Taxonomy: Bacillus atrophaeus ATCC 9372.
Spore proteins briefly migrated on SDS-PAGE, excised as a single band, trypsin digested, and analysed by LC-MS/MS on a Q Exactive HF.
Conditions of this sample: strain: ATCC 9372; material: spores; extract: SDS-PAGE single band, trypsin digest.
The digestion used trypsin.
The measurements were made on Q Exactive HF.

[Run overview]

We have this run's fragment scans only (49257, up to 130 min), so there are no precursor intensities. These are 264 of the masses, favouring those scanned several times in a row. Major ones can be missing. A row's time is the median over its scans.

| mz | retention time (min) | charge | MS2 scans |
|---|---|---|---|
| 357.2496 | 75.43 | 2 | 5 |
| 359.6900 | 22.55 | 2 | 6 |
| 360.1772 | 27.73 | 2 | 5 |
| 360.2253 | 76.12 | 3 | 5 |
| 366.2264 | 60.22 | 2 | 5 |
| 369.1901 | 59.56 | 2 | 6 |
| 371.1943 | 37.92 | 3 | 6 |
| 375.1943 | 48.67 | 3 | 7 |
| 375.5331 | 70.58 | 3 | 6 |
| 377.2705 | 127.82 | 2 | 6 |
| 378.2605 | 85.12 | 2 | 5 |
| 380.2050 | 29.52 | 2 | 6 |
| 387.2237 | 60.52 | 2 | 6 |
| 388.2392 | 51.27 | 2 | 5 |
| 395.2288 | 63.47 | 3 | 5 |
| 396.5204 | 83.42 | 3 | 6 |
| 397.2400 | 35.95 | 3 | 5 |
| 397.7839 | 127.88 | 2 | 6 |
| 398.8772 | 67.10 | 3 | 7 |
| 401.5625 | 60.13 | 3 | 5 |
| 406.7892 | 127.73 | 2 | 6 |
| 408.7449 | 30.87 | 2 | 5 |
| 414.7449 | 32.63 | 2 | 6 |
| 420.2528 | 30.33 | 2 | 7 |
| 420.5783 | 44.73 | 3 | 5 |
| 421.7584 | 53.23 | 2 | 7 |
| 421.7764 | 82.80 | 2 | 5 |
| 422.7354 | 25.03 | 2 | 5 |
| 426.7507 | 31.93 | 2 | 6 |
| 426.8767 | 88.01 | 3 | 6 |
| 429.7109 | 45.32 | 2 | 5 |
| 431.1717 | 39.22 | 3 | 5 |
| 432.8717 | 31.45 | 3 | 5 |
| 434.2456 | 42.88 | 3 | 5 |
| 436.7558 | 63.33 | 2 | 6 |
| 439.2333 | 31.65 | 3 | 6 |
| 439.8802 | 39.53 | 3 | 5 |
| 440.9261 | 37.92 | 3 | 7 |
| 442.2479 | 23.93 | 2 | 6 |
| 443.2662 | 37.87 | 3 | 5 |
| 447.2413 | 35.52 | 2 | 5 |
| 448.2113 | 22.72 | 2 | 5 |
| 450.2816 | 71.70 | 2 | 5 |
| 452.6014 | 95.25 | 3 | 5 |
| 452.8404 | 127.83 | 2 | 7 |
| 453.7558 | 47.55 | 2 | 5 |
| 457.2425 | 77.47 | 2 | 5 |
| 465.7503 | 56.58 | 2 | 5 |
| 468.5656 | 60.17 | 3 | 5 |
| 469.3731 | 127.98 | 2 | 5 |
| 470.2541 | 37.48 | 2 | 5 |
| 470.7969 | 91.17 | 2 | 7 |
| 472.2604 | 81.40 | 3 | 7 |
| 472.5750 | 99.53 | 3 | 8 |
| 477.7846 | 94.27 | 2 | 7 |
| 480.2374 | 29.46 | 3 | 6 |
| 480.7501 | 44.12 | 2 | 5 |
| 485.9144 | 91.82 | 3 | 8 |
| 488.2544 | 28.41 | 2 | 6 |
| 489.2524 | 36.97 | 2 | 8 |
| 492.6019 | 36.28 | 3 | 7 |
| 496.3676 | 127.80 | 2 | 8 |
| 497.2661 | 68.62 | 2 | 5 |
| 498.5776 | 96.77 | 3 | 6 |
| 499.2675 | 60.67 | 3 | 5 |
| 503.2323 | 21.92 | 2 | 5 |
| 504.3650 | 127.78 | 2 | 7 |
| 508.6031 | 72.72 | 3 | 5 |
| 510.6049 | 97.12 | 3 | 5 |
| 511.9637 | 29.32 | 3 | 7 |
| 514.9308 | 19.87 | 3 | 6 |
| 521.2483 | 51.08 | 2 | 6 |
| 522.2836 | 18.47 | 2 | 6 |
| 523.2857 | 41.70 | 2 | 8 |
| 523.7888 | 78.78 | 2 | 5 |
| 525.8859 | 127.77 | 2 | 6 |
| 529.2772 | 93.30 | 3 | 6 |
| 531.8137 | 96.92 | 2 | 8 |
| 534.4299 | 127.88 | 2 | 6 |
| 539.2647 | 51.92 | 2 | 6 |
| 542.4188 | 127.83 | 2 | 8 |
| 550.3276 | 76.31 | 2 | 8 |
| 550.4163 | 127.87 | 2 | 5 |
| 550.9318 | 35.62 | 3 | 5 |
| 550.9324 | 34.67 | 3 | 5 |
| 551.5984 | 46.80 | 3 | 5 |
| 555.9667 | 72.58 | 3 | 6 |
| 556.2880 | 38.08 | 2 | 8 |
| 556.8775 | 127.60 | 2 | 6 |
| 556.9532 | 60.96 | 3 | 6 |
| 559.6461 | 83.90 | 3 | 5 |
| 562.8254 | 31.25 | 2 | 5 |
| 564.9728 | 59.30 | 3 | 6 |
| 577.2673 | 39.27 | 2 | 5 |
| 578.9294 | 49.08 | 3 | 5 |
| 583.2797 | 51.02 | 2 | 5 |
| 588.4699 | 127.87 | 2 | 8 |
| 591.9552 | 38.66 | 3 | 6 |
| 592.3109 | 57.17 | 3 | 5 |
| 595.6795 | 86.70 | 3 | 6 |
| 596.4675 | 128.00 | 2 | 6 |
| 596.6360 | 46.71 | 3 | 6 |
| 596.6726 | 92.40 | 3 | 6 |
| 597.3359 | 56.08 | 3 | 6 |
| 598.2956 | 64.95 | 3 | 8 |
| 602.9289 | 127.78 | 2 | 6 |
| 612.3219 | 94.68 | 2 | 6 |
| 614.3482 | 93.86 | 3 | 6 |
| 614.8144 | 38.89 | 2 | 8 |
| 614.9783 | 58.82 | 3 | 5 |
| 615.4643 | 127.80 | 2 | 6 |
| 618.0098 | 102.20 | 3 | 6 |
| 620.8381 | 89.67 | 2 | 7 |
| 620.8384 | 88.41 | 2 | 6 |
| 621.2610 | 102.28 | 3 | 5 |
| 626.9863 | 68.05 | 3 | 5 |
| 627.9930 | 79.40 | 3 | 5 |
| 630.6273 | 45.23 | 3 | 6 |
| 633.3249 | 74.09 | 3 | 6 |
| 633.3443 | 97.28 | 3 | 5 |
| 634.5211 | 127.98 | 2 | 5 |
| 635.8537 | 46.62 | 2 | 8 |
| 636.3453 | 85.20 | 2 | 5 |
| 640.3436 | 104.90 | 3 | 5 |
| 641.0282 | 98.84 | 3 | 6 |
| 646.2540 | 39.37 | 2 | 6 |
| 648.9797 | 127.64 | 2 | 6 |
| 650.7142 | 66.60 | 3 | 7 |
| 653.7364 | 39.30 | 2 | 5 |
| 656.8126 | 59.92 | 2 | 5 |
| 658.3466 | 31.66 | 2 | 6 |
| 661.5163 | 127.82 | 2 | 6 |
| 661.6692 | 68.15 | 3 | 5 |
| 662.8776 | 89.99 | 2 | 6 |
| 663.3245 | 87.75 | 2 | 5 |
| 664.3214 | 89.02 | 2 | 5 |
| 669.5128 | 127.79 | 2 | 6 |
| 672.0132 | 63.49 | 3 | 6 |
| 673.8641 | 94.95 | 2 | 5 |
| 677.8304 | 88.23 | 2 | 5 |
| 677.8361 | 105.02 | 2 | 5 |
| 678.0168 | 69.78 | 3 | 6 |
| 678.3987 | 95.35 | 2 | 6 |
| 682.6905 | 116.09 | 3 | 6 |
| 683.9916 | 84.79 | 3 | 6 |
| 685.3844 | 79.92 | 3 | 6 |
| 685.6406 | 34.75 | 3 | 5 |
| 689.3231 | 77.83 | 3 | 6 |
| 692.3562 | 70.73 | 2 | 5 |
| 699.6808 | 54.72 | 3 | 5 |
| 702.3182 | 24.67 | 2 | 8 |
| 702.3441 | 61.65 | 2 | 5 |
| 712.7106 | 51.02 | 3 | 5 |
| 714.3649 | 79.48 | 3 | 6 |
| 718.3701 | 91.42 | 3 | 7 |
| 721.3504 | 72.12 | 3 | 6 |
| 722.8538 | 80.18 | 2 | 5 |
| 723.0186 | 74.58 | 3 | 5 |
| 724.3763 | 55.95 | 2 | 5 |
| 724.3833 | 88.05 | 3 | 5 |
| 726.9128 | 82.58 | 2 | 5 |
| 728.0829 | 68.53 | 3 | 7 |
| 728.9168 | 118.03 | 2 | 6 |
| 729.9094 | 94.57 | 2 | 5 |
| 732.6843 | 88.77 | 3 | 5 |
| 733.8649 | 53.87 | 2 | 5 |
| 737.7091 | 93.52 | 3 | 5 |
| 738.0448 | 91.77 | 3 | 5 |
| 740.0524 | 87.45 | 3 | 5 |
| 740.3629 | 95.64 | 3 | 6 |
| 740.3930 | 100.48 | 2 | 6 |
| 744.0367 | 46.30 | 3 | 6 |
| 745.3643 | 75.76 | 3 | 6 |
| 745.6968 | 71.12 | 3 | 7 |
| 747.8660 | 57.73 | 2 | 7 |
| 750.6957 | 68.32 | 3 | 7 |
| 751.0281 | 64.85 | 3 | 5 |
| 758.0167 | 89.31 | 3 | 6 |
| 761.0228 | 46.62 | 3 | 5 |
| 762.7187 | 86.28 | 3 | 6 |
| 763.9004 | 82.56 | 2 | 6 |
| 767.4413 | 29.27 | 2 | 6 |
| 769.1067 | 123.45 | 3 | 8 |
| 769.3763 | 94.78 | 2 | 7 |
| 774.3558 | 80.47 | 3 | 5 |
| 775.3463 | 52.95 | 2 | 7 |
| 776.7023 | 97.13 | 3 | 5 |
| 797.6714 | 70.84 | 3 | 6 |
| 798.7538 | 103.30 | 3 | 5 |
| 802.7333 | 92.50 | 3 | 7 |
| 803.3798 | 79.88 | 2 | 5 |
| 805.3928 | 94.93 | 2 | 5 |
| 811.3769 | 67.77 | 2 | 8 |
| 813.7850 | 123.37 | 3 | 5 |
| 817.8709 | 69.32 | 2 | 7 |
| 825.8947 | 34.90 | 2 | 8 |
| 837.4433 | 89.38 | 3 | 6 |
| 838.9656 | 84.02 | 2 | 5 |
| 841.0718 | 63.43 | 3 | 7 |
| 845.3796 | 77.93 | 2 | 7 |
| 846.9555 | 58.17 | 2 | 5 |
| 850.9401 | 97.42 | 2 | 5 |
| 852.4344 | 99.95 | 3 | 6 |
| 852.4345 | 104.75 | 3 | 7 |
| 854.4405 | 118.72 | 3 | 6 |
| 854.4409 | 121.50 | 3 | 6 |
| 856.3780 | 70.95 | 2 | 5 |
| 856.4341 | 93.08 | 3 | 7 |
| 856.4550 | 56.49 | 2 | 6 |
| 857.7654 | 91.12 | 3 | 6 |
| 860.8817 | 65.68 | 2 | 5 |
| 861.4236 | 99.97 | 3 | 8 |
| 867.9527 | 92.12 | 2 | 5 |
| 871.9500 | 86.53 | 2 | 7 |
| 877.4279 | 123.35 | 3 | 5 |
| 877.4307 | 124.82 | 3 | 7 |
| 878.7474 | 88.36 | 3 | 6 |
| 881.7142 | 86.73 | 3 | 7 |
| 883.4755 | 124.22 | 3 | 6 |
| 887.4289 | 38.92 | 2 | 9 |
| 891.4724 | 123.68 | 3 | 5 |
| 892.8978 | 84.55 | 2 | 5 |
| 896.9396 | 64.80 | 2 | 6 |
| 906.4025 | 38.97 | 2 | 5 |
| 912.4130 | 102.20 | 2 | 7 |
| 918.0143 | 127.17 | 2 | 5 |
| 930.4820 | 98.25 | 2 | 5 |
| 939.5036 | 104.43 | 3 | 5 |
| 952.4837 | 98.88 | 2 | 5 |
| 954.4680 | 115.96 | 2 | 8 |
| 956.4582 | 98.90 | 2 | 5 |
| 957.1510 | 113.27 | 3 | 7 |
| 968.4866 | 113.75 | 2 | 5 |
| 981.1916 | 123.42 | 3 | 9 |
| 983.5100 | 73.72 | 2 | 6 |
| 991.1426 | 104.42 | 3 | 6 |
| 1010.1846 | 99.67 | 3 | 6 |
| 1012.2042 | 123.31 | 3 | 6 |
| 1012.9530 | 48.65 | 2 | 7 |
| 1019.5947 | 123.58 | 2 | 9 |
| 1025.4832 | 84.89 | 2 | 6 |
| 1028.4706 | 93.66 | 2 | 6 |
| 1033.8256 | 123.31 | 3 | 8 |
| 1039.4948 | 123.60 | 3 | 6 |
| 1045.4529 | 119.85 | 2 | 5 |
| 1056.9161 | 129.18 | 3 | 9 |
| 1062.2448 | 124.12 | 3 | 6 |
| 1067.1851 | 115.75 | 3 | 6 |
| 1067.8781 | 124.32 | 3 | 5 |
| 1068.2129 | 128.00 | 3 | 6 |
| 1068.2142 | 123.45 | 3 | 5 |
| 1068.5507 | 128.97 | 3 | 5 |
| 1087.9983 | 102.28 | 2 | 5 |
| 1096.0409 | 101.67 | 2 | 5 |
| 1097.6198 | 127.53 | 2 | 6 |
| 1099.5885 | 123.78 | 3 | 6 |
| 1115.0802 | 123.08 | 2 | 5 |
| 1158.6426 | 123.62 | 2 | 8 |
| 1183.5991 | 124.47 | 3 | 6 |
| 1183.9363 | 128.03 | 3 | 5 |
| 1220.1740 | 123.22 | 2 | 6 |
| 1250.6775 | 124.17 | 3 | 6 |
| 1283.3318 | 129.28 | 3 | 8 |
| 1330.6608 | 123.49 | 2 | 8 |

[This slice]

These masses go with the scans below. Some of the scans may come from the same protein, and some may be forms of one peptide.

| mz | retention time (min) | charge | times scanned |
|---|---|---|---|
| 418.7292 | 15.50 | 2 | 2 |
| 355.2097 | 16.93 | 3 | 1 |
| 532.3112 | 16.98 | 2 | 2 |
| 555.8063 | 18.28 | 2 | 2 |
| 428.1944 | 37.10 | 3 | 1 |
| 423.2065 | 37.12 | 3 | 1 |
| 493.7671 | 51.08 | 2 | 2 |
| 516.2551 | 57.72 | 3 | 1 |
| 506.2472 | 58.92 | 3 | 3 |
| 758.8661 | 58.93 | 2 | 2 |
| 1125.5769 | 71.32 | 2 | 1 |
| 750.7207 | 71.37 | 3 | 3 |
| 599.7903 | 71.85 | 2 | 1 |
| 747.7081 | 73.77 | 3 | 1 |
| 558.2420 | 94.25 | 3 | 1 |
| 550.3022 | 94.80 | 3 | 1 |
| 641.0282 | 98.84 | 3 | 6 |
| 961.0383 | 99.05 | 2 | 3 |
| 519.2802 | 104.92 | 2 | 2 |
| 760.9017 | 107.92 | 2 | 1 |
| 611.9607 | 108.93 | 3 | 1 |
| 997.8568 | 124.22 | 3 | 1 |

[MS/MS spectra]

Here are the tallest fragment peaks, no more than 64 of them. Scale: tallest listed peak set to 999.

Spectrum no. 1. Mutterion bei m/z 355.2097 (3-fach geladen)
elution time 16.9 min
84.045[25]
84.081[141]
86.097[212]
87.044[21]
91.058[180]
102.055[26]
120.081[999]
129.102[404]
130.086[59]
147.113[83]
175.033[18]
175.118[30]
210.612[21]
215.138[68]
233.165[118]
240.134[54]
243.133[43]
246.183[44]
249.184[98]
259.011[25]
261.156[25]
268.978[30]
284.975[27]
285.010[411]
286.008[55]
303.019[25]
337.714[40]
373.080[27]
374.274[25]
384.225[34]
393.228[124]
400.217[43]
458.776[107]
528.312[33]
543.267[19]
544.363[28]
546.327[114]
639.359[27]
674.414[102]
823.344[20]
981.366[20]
Sequence: FLEKGDKVK
Probability correct: 99%
Other candidates: none
Protein: Translation initiation factor IF-3 (infC, A0ABN3ZDV7)
Peak labels:
  84.045 imm. E-18
  84.081 imm. K-17
  86.097 imm. L/I
  102.055 imm. E
  120.081 imm. F
  129.102 y1-18
  130.086 y1-17
  147.113 y1
  215.138 int(LE-28)
  233.165 a2
  243.133 int(LE)
  246.183 y2
  261.156 b2
  337.714 y6^2
  374.274 y3
  393.228 y7-18^2
  400.217 int(GDKV)
  458.776 y8^2
  528.312 y5-18
  546.327 y5
  674.414 y6

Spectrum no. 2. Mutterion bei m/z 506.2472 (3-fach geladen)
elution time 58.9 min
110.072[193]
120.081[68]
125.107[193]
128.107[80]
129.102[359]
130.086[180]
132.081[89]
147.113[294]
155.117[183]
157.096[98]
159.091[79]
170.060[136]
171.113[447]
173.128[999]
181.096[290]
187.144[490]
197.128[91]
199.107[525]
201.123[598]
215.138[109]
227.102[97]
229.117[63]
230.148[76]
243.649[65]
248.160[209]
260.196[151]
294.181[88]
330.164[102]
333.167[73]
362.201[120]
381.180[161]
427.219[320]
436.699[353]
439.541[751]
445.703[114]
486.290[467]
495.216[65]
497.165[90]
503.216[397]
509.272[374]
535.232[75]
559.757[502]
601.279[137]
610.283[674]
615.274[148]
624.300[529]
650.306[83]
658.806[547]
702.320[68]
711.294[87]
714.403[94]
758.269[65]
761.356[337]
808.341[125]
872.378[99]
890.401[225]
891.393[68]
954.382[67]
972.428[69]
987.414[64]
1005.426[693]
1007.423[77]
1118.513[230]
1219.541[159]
Sequence: LSPTIDEHDFNTK
Probability correct: 99%
Other candidates: none
Protein: Translation initiation factor IF-3 (infC, A0ABN3ZDV7)
Peak labels:
  110.072 imm. H
  120.081 imm. F
  129.102 y1-18
  130.086 y1-17
  147.113 y1
  171.113 int(PT-28)
  173.128 a2
  181.096 int(PT-18)
  187.144 int(TI-28)
  197.128 int(TI-18)
  199.107 int(PT)
  201.123 b2
  215.138 int(TI)
  229.117 int(ID)
  230.148 y2-18
  248.160 y2
  330.164 int(TID)
  362.201 y3
  381.180 y6^2
  427.219 int(PTID)
  436.699 y7-18^2
  439.541 y11^3
  445.703 y7^2
  495.216 int(IDEH)
  497.165 int(DEHD)
  503.216 y8^2
  509.272 y4
  559.757 y9^2
  601.279 y10-18^2
  610.283 y10^2
  624.300 y5
  658.806 y11^2
  702.320 y12^2
  761.356 y6
  872.378 y7-18
  890.401 y7
  987.414 y8-18
  1005.426 y8
  1118.513 y9

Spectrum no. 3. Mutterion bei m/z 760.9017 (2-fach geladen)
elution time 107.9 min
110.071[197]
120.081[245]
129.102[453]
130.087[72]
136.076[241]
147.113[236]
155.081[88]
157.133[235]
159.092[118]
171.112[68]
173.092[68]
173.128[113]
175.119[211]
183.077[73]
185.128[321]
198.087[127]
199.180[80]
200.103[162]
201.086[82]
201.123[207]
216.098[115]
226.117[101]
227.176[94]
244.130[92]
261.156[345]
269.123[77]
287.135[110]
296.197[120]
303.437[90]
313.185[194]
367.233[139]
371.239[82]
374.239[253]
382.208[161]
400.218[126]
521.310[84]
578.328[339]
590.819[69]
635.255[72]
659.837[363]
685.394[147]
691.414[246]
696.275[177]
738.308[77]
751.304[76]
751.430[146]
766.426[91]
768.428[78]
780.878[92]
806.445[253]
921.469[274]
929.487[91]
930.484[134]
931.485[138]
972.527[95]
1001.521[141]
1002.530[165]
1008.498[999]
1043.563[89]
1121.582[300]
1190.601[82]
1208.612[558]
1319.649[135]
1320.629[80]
Sequence: LAQSLSDDLGFLNK
Probability correct: 99%
Other candidates: none
Protein: YfkI (BATR1942_01550, A0ABM5LU91)
Peak labels:
  120.081 imm. F
  129.102 y1-18
  130.087 y1-17
  147.113 y1
  157.133 a2
  171.112 int(LG)
  173.128 int(SL-28)
  185.128 b2
  198.087 int(QS-18)
  200.103 int(AQ)
  201.123 int(SL)
  216.098 int(QS)
  244.130 y2-17
  261.156 y2
  269.123 int(AQS-18)
  287.135 int(AQS)
  313.185 b3
  374.239 y3
  382.208 b4-18
  400.218 b4
  521.310 y4
  578.328 y5
  659.837 y12-18^2
  691.414 y6
  806.445 y7
  921.469 y8
  1008.498 y9
  1121.582 y10
  1190.601 y11-18
  1208.612 y11
  1319.649 y12-17

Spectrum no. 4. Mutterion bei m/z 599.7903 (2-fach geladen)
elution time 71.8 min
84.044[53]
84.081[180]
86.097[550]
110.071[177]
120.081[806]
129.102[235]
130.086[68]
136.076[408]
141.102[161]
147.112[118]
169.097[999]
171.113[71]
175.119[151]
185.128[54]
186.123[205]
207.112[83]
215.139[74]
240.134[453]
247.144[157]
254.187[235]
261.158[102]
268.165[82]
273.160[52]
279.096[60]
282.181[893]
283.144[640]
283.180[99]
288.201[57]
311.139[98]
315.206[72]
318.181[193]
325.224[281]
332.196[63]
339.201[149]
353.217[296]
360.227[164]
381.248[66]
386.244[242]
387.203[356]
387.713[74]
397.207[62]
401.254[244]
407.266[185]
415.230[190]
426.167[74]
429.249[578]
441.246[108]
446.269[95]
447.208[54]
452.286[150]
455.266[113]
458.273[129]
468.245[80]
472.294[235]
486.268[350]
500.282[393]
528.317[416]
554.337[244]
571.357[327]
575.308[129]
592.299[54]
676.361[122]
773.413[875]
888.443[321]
Sequence: FYDPTEGTIR
Probability correct: 99%
Other candidates: none
Protein: Efflux transporter (ATP-binding and permease protein) (BATR1942_15315, A0ABM5M1D1)
Peak labels:
  84.044 imm. E-18
  86.097 imm. L/I
  120.081 imm. F
  136.076 imm. Y
  175.119 y1
  283.144 a2
  288.201 y2
  311.139 b2
  426.167 b3
  429.249 y4-17
  446.269 y4
  575.308 y5
  676.361 y6
  773.413 y7
  888.443 y8

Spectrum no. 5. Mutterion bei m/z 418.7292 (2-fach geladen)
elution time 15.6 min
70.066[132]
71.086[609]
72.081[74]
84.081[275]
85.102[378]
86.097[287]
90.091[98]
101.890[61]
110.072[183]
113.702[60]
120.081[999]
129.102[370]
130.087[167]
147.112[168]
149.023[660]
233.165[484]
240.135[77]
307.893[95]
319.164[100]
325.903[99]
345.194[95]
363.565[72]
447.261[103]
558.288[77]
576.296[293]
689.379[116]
Against scan 1, this peptide measures about 227.16 Da lighter. The peaks in common include scan 1's y1. Shifted by that mass, divided by the ion's charge: that scan's y5 to 319.164 (y3 here), y6 to 447.261 (y4 here), y8^2 to 345.194 (y6^2 here).
Sequence: FLEKGDK
Probability correct: 99%
Other candidates: none
Protein: Translation initiation factor IF-3 (infC, A0ABN3ZDV7)
Peak labels:
  84.081 imm. K-17
  86.097 imm. L/I
  120.081 imm. F
  129.102 y1-18
  130.087 y1-17
  147.112 y1
  233.165 a2
  319.164 y3
  345.194 y6^2
  447.261 y4
  558.288 b5-17
  576.296 y5
  689.379 y6

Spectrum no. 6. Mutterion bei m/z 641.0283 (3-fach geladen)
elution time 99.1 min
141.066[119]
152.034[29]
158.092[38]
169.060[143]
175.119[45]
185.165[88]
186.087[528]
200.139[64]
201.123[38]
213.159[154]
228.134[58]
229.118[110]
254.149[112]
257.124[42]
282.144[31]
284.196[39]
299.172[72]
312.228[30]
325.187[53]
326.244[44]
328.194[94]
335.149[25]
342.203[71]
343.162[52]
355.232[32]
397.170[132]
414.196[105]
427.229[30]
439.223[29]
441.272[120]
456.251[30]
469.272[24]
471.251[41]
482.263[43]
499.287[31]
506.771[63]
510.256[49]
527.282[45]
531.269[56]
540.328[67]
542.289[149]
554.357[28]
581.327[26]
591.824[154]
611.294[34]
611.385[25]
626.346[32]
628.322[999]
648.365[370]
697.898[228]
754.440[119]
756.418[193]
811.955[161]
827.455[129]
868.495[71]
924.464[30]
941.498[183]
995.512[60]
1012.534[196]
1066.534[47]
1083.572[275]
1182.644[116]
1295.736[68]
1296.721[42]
Sequence: ANLDLVLVAANAKPPVC(cam)R
Probability correct: 99%
Other candidates: none
Protein: Translation initiation factor IF-3 (infC, A0ABN3ZDV7)
Peak labels:
  158.092 a2
  169.060 b2-17
  175.119 y1
  185.165 int(LV-28)
  186.087 b2
  200.139 int(AK)
  201.123 int(LD-28)
  213.159 int(LV)
  228.134 int(NL)
  229.118 int(LD)
  257.124 int(AAN)
  282.144 b3-17
  284.196 int(LVA)
  299.172 b3
  312.228 int(VLV)
  326.244 int(LVL)
  335.149 y2
  342.203 int(LDL)
  343.162 int(NLD)
  355.232 int(LVAA)
  397.170 b4-17
  414.196 b4
  441.272 int(LDLV)
  471.251 y8^2
  499.287 a5
  506.771 y9^2
  510.256 b5-17
  527.282 b5
  531.269 y4
  542.289 y10^2
  591.824 y11^2
  611.294 y5-17
  626.346 b6
  628.322 y5
  648.365 y12^2
  697.898 y13^2
  754.440 y14^2
  756.418 y6
  811.955 y15^2
  827.455 y7
  868.495 y16^2
  924.464 y8-17
  941.498 y8
  995.512 y9-17
  1012.534 y9
  1083.572 y10
  1182.644 y11

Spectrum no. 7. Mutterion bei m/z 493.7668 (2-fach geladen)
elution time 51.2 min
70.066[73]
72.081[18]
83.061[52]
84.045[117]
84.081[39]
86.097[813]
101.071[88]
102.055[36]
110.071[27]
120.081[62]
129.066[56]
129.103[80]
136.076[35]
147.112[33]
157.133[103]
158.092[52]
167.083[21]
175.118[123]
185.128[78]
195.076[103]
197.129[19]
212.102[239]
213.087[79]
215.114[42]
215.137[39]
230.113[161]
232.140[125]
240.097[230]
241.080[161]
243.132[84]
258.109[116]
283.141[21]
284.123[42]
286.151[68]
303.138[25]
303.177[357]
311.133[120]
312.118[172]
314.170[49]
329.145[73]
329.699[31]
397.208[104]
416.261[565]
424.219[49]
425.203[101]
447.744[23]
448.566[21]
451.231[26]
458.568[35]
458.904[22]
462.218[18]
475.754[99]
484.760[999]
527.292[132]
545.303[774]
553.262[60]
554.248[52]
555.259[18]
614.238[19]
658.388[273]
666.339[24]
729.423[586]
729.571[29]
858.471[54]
Sequence: QEALEIAGR
Probability correct: 99%
Other candidates: none
Protein: Translation initiation factor IF-3 (infC, A0ABN3ZDV7)
Peak labels:
  84.045 imm. E-18
  86.097 imm. L/I
  101.071 a1
  102.055 imm. E
  129.066 int(AG)
  157.133 int(AL-28)
  158.092 y1-17
  175.118 y1
  185.128 int(AL)
  215.114 y2-17
  215.137 int(LE-28)
  230.113 a2
  232.140 y2
  240.097 b2-18
  241.080 b2-17
  243.132 int(LE)
  258.109 b2
  286.151 y3-17
  303.177 y3
  311.133 b3-18
  312.118 b3-17
  314.170 int(EAL)
  329.145 b3
  329.699 y6^2
  416.261 y4
  424.219 b4-18
  425.203 b4-17
  484.760 precursor-18^2
  527.292 y5-18
  545.303 y5
  553.262 b5-18
  554.248 b5-17
  658.388 y6
  666.339 b6-18
  729.423 y7
  858.471 y8

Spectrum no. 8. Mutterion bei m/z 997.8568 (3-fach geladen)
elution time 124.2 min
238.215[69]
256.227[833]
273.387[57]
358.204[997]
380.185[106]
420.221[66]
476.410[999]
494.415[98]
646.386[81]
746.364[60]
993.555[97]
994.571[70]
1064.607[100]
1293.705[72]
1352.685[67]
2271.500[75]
Sequence: none found

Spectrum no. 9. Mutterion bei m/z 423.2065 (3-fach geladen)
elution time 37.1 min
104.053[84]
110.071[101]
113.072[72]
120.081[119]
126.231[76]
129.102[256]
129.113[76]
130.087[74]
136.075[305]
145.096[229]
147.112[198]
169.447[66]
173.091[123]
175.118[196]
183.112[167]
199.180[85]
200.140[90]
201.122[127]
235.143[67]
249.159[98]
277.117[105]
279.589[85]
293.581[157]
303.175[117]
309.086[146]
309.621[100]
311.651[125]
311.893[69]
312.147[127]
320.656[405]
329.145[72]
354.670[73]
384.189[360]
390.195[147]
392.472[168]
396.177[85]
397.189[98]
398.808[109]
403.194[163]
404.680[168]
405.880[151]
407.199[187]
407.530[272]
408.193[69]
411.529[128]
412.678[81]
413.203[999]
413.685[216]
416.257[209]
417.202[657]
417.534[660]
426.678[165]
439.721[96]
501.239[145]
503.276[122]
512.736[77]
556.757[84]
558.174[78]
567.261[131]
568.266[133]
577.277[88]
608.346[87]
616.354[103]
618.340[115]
Against scan 7, the neutral mass is about 281.08 Da heavier. Recurring here: that scan's y1, y3 and y4.
Sequence: SRQEALEIAGR with a calcium ion in place of two protons (+37.947 Da) (unlocalised)
Probability correct: 90%
Other candidates: none
Protein: Translation initiation factor IF-3 (infC, A0ABN3ZDV7)
Peak labels:
  129.113 imm. R
  175.118 y1
  303.175 y3
  329.145 int(QEA)
  384.189 y7^2
  416.257 y4
  417.202 precursor-18^3
  417.534 precursor-17^3
  426.678 b7^2
  501.239 b4
  512.736 y9^2

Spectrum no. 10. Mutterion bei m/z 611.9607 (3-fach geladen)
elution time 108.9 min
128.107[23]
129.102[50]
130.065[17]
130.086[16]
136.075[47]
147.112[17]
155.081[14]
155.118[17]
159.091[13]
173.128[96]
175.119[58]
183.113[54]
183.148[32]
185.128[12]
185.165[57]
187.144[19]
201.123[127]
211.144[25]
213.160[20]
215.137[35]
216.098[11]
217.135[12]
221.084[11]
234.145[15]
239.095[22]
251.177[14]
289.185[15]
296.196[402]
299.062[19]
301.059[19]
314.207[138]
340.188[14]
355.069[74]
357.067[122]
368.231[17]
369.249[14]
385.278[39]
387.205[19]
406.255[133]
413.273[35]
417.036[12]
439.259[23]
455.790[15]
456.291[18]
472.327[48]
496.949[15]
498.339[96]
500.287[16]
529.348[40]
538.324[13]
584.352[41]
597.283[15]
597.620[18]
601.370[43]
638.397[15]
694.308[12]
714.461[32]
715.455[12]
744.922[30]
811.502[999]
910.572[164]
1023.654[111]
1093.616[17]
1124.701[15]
Sequence: none found

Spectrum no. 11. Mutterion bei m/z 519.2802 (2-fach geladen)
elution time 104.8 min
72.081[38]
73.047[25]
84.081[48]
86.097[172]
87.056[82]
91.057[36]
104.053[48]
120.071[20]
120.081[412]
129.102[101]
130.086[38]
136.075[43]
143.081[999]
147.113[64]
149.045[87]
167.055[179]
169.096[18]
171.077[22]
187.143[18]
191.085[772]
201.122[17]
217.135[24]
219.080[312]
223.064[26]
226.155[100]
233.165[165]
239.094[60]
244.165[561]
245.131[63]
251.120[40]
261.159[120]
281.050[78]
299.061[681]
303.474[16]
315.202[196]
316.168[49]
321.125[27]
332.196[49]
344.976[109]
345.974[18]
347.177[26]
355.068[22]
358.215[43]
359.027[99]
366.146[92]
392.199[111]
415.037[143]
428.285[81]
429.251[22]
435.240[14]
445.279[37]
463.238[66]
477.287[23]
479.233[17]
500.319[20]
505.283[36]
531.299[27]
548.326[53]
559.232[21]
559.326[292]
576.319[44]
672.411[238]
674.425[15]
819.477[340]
Sequence: SMFLMLAPK
Probability correct: 99%
Other candidates: none
Protein: Translation initiation factor IF-3 (infC, A0ABN3ZDV7)
Peak labels:
  84.081 imm. K-17
  86.097 imm. L/I
  104.053 imm. M
  120.081 imm. F
  129.102 y1-18
  130.086 y1-17
  147.113 y1
  169.096 int(AP)
  191.085 a2
  217.135 int(LM-28)
  219.080 b2
  226.155 y2-18
  233.165 int(FL-28)
  244.165 y2
  245.131 int(LM)
  261.159 int(FL)
  315.202 y3
  316.168 int(MLA)
  358.215 int(LML)
  366.146 b3
  392.199 int(MFL)
  428.285 y4
  429.251 int(LMLA)
  479.233 b4
  505.283 int(FLML)
  559.326 y5
  672.411 y6
  819.477 y7

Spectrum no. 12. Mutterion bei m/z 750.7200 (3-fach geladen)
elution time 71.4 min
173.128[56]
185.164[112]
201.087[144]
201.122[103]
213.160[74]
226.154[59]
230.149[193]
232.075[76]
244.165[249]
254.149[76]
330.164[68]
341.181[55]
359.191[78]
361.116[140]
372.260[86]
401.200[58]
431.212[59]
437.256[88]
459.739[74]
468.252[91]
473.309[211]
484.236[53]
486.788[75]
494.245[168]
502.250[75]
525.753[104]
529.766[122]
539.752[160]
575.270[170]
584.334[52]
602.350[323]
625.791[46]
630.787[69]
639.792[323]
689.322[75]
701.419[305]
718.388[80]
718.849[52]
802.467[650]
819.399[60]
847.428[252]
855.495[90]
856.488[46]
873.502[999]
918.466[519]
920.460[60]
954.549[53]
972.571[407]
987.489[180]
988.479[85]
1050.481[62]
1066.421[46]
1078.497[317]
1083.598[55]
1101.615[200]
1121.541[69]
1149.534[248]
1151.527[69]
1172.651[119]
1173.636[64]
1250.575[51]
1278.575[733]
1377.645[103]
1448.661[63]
Sequence: VLDRFSEAC(cam)AEVATVETKPK
Probability correct: 99%
Other candidates: none
Protein: Translation initiation factor IF-3 (infC, A0ABN3ZDV7)
Peak labels:
  173.128 int(TV-28)
  185.164 a2
  201.087 int(EA)
  201.122 int(TV)
  213.160 b2
  226.154 y2-18
  230.149 int(TK)
  232.075 int(AC(cam))
  244.165 y2
  330.164 int(TVE)
  341.181 int(ETK-18)
  359.191 int(ETK)
  361.116 int(EAC(cam))
  372.260 y3
  401.200 int(EVAT)
  431.212 int(TVET)
  437.256 y8^2
  459.739 b8^2
  473.309 y4
  486.788 y9^2
  539.752 b9^2
  575.270 b10^2
  584.334 y5-18
  602.350 y5
  630.787 b11-18^2
  639.792 b11^2
  689.322 b12^2
  701.419 y6
  718.388 b6
  802.467 y7
  847.428 b7
  855.495 y8-18
  873.502 y8
  918.466 b8
  972.571 y9
  1078.497 b9
  1083.598 y10-18
  1101.615 y10
  1121.541 a10
  1149.534 b10
  1172.651 y11
  1250.575 a11
  1278.575 b11
  1377.645 b12

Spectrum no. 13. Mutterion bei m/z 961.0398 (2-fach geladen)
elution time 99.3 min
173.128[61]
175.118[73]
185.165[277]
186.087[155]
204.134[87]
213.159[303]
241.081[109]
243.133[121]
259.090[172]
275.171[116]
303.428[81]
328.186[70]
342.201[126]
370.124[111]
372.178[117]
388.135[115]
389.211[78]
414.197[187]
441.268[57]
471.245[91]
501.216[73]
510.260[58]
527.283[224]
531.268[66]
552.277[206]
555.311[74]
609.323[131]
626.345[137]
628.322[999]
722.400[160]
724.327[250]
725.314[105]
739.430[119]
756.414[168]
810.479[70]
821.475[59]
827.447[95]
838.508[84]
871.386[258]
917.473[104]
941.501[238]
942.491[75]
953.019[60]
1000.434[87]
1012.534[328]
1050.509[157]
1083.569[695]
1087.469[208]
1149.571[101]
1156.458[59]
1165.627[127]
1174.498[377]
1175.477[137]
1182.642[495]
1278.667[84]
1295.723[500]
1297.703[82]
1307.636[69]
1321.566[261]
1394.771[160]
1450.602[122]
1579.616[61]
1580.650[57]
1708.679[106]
Same neutral mass as scan 6, at another charge and at about the same time. Recurring here: scan 6's y4, y5, y6, y7, y8, y9, y10 and y11.
Sequence: ANLDLVLVAANAKPPVC(cam)R
Probability correct: 99%
Other candidates: none
Protein: Translation initiation factor IF-3 (infC, A0ABN3ZDV7)
Peak labels:
  175.118 y1
  186.087 b2
  328.186 int(DLV)
  414.197 b4
  441.268 int(LDLV)
  510.260 b5-17
  527.283 b5
  531.268 y4
  609.323 b6-17
  626.345 b6
  628.322 y5
  722.400 b7-17
  739.430 b7
  756.414 y6
  821.475 b8-17
  827.447 y7
  838.508 b8
  941.501 y8
  1012.534 y9
  1083.569 y10
  1182.642 y11
  1295.723 y12
  1394.771 y13
Probable second peptide in the scan: VLEEEFSSEFGDYNAGK (2+), giving y2 204.134, b2 213.159, y3 275.171, b3 342.201, y4 389.211, b4 471.245, y5 552.277, y7 724.327, y8 871.386, y9 1000.434, y10 1087.469, y11 1174.498, y12 1321.566, y13 1450.602

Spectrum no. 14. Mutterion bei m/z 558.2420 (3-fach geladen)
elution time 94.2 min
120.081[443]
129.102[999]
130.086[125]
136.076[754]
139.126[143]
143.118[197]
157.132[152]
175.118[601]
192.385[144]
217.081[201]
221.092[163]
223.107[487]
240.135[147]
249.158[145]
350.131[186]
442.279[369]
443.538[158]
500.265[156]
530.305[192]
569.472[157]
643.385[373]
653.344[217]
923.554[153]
Sequence: unassigned

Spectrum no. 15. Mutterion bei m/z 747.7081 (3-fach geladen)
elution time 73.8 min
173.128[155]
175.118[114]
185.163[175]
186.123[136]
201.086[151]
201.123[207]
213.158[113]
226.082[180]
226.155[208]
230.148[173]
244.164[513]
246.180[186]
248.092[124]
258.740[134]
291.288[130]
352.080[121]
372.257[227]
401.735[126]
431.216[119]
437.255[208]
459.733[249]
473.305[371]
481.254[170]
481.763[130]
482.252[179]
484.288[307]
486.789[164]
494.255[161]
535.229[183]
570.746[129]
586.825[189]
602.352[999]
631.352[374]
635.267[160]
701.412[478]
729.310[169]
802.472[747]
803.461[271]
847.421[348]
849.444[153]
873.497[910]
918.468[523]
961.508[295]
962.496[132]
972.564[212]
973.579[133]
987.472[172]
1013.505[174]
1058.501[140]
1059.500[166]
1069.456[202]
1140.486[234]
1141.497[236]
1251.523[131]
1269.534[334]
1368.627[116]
Against scan 12, the neutral mass is about 9.04 Da lighter. Recurring here: that scan's y4, y5, y6, y7, y8, y8^2, y9 and y9^2. Shifted by that mass, divided by the ion's charge: scan 12's b9 to 1069.456, b9^2 to 535.229, b10 to 1140.486, b10^2 to 570.746, b11 to 1269.534.
Sequence: VLDRFSEAC(triox)AEVATVETKPK
Probability correct: 90%
Other candidates: none
Protein: Translation initiation factor IF-3 (infC, A0ABN3ZDV7)
Peak labels:
  173.128 int(TV-28)
  185.163 a2
  201.086 int(EA)
  201.123 int(TV)
  213.158 b2
  226.155 y2-18
  230.148 int(TK)
  244.164 y2
  352.080 int(EAC(triox))
  372.257 y3
  401.735 y7^2
  437.255 y8^2
  459.733 b8^2
  473.305 y4
  484.288 b4
  486.789 y9^2
  535.229 b9^2
  570.746 b10^2
  586.825 y11^2
  602.352 y5
  631.352 b5
  635.267 b11^2
  701.412 y6
  802.472 y7
  847.421 b7
  873.497 y8
  918.468 b8
  972.564 y9
  1069.456 b9
  1140.486 b10
  1141.497 b10 iso1
  1251.523 b11-18
  1269.534 b11
  1368.627 b12

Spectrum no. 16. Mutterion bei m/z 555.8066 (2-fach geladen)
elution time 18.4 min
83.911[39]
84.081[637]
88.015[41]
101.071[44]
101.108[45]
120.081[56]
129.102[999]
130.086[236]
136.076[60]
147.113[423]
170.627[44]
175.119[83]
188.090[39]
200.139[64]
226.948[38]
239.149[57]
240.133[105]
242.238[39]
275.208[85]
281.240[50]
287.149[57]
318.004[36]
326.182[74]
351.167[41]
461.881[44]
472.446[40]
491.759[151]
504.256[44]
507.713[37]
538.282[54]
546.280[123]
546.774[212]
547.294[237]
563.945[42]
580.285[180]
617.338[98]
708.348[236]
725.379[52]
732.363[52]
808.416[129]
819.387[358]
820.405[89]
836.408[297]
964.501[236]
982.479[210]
Sequence: FRFEQQKK
Probability correct: 95%
Other candidates: none
Protein: Translation initiation factor IF-3 (infC, A0ABN3ZDV7)
Peak labels:
  84.081 imm. K-17
  101.071 imm. Q
  101.108 imm. K
  120.081 imm. F
  129.102 y1-18
  130.086 y1-17
  147.113 y1
  275.208 y2
  287.149 b2-17
  547.294 precursor-17^2
  580.285 b4
  708.348 b5
  808.416 a6
  819.387 b6-17
  836.408 b6
  964.501 b7

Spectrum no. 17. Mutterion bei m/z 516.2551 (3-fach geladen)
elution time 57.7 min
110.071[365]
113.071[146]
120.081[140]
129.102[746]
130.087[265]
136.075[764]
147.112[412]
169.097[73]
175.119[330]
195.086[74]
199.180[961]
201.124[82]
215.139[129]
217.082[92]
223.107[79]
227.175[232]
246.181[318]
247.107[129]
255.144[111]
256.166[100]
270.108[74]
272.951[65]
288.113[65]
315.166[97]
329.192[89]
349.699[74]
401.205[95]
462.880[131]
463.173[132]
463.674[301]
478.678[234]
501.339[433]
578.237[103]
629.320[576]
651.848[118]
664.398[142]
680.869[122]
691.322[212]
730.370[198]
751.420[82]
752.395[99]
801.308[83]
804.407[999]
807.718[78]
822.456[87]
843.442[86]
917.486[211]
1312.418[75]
Sequence: no peptide assigned

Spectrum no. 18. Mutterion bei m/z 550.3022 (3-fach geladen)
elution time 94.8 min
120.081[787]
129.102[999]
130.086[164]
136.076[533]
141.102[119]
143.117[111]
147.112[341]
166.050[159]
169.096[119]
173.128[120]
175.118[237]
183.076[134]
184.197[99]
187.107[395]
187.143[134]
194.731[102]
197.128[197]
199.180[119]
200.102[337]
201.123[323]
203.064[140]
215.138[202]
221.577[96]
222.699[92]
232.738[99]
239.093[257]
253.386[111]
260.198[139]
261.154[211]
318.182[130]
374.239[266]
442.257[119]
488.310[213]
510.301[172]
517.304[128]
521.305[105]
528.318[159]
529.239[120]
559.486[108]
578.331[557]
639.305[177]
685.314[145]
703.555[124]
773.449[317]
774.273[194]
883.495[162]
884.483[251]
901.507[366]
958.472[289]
Compared with scan 3, the neutral mass is about 128.10 Da heavier. Recurring here: that scan's y1, y2, y3, y4 and y5. Moved by the same mass: that scan's b4 to 528.318 (b5 here).
Sequence: KLAQSLSDDLGFLNK
Probability correct: 99%
Other candidates: none
Protein: YfkI (BATR1942_01550, A0ABM5LU91)
Peak labels:
  120.081 imm. F
  129.102 y1-18
  130.086 y1-17
  147.112 y1
  261.154 y2
  318.182 int(LGF)
  374.239 y3
  510.301 b5-18
  521.305 y4
  528.318 b5
  578.331 y5
  958.472 b9

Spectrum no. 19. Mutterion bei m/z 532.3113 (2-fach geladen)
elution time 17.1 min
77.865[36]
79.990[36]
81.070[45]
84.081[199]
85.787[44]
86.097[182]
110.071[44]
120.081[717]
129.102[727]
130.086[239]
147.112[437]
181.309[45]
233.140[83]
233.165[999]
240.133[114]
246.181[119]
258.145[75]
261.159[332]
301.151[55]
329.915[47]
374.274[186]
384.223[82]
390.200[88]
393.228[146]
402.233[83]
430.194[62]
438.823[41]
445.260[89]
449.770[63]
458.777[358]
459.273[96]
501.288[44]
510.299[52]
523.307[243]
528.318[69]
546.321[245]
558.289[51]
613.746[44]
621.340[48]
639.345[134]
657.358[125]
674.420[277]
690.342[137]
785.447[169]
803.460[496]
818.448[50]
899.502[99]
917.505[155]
The same neutral mass as scan 1, in a different charge state and at about the same time. Recurring here: scan 1's b2, y1, y2, y3, y5, y6 and y8^2.
Sequence: FLEKGDKVK
Probability correct: 99%
Other candidates: none
Protein: Translation initiation factor IF-3 (infC, A0ABN3ZDV7)
Peak labels:
  84.081 imm. K-17
  86.097 imm. L/I
  120.081 imm. F
  129.102 y1-18
  130.086 y1-17
  147.112 y1
  233.165 a2
  240.133 int(EK-18)
  246.181 y2
  258.145 int(EK)
  261.159 b2
  301.151 int(KGD)
  374.274 y3
  390.200 b3
  393.228 y7-18^2
  402.233 y7^2
  430.194 int(EKGD)
  449.770 y8-18^2
  458.777 y8^2
  523.307 precursor-18^2
  528.318 y5-18
  546.321 y5
  558.289 b5-17
  674.420 y6
  690.342 b6
  785.447 y7-18
  803.460 y7
  818.448 b7
  899.502 b8-18
  917.505 b8

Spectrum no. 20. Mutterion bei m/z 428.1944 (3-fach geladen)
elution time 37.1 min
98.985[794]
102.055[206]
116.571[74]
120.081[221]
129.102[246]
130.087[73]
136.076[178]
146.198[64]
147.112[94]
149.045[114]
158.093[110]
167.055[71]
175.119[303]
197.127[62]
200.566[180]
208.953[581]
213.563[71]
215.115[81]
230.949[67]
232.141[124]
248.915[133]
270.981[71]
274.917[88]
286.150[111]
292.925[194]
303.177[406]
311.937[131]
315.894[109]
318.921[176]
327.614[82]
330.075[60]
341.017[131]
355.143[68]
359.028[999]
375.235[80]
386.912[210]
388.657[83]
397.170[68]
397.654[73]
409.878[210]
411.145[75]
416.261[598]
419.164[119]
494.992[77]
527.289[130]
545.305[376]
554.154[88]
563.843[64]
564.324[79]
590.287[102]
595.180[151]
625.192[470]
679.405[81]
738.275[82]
Compared with scan 9, this peptide measures about 14.96 Da heavier. The peaks in common include scan 9's y1, y3 and y4.
Sequence: SRQEALEIAGR, carrying an iron(III) ion in place of three protons (+52.911 Da) at an undetermined site
Probability correct: 90%
Other candidates: none
Protein: Translation initiation factor IF-3 (infC, A0ABN3ZDV7)
Peak labels:
  102.055 imm. E
  158.093 y1-17
  175.119 y1
  215.115 y2-17
  232.141 y2
  286.150 y3-17
  303.177 y3
  416.261 y4
  527.289 y5-18
  545.305 y5
  554.154 b4
  625.192 b5
  738.275 b6

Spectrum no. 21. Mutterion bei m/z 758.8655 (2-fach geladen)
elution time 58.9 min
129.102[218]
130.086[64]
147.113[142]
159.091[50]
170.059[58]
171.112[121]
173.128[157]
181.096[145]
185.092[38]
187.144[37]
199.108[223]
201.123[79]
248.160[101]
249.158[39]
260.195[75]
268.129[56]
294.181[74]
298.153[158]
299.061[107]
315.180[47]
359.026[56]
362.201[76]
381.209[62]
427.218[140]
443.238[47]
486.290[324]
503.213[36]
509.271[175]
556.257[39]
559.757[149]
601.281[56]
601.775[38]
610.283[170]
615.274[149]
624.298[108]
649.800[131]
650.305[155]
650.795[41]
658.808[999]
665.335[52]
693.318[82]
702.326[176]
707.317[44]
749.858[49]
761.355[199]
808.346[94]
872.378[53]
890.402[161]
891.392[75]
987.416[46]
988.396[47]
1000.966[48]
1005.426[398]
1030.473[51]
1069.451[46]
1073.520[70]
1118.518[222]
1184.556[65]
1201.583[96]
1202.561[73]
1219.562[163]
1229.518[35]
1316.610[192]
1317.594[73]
Same neutral mass as scan 2, at another charge and at about the same time. Recurring here: that scan's y7, y8, y8^2, y9, y9^2, y10^2, y11^2 and y12^2.
Sequence: LSPTIDEHDFNTK
Probability correct: 99%
Other candidates: none
Protein: Translation initiation factor IF-3 (infC, A0ABN3ZDV7)
Peak labels:
  129.102 y1-18
  130.086 y1-17
  147.113 y1
  171.112 int(PT-28)
  173.128 a2
  181.096 int(PT-18)
  185.092 int(SP)
  199.108 int(PT)
  201.123 b2
  248.160 y2
  362.201 y3
  381.209 b4-18
  427.218 int(PTID)
  503.213 y8^2
  509.271 y4
  556.257 int(PTIDE)
  559.757 y9^2
  601.281 y10-18^2
  601.775 y10-17^2
  610.283 y10^2
  624.298 y5
  649.800 y11-18^2
  650.305 y11-18^2 iso1
  658.808 y11^2
  693.318 y12-18^2
  702.326 y12^2
  749.858 precursor-18^2
  761.355 y6
  872.378 y7-18
  890.402 y7
  987.416 y8-18
  988.396 y8-17
  1005.426 y8
  1118.518 y9
  1219.562 y10
  1316.610 y11

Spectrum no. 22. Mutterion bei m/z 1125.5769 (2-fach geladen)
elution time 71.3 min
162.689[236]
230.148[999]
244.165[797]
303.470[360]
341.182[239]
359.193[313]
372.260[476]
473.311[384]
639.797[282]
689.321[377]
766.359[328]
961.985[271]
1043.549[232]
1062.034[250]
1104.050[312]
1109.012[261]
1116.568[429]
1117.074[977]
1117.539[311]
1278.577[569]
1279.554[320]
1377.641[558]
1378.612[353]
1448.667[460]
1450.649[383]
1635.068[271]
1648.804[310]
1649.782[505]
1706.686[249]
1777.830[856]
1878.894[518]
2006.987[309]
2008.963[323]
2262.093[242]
Same neutral mass as scan 12, in a different charge state and at about the same time. The peaks in common include that scan's b11, b11^2, b12, b12^2, y2, y3 and y4.
Sequence: VLDRFSEAC(cam)AEVATVETKPK
Probability correct: 90%
Other candidates: none
Protein: Translation initiation factor IF-3 (infC, A0ABN3ZDV7)
Peak labels:
  230.148 int(TK)
  244.165 y2
  341.182 int(ETK-18)
  359.193 int(ETK)
  372.260 y3
  473.311 y4
  639.797 b11^2
  689.321 b12^2
  766.359 b14-18^2
  961.985 y17^2
  1116.568 precursor-18^2
  1117.074 precursor-17^2
  1278.577 b11
  1377.641 b12
  1448.667 b13
  1648.804 b15
  1777.830 b16
  1878.894 b17
  2006.987 b18

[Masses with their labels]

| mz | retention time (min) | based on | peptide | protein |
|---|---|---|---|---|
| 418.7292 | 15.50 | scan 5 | FLEKGDK | infC |
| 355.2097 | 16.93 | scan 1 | FLEKGDKVK | infC |
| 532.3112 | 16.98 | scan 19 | FLEKGDKVK | infC |
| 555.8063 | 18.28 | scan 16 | FRFEQQKK | infC |
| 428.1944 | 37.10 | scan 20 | SRQEALEIAGR + an iron(III) ion in place of three protons (+52.911 Da) (site open) | infC |
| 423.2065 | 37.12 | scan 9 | SRQEALEIAGR plus a calcium ion in place of two protons (+37.947 Da), site not determined | infC |
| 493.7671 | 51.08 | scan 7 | QEALEIAGR | infC |
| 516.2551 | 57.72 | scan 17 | unknown | - |
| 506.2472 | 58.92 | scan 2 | LSPTIDEHDFNTK | infC |
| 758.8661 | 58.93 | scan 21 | LSPTIDEHDFNTK | infC |
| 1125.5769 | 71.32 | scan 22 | VLDRFSEAC(cam)AEVATVETKPK | infC |
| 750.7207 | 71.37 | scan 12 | VLDRFSEAC(cam)AEVATVETKPK | infC |
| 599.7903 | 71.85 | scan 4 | FYDPTEGTIR | Efflux transporter (ATP-binding and permease protein) (A0ABM5M1D1) |
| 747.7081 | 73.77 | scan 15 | VLDRFSEAC(triox)AEVATVETKPK | infC |
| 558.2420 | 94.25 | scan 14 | unknown | - |
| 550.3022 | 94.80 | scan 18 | KLAQSLSDDLGFLNK | YfkI (A0ABM5LU91) |
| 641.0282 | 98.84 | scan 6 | ANLDLVLVAANAKPPVC(cam)R | infC |
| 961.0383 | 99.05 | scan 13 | ANLDLVLVAANAKPPVC(cam)R | infC |
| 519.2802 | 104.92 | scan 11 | SMFLMLAPK | infC |
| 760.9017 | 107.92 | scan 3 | LAQSLSDDLGFLNK | YfkI (A0ABM5LU91) |
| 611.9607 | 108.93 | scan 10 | unknown | - |
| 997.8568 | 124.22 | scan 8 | unknown | - |

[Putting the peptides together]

- Scans 1, 2, 5, 6, 7, 9, 11, 12, 13, 15, 16, 19, 20, 21 and 22: 9 peptides of Translation initiation factor IF-3 (infC, A0ABN3ZDV7). These scans cover residues 25-53, 60-67, 85-97, 104-112, 131-150 and 155-163 of its 167 residues.
- Scans 3 and 18: 2 peptides of YfkI (BATR1942_01550, A0ABM5LU91). These scans cover residues 66-80 of its 110 residues.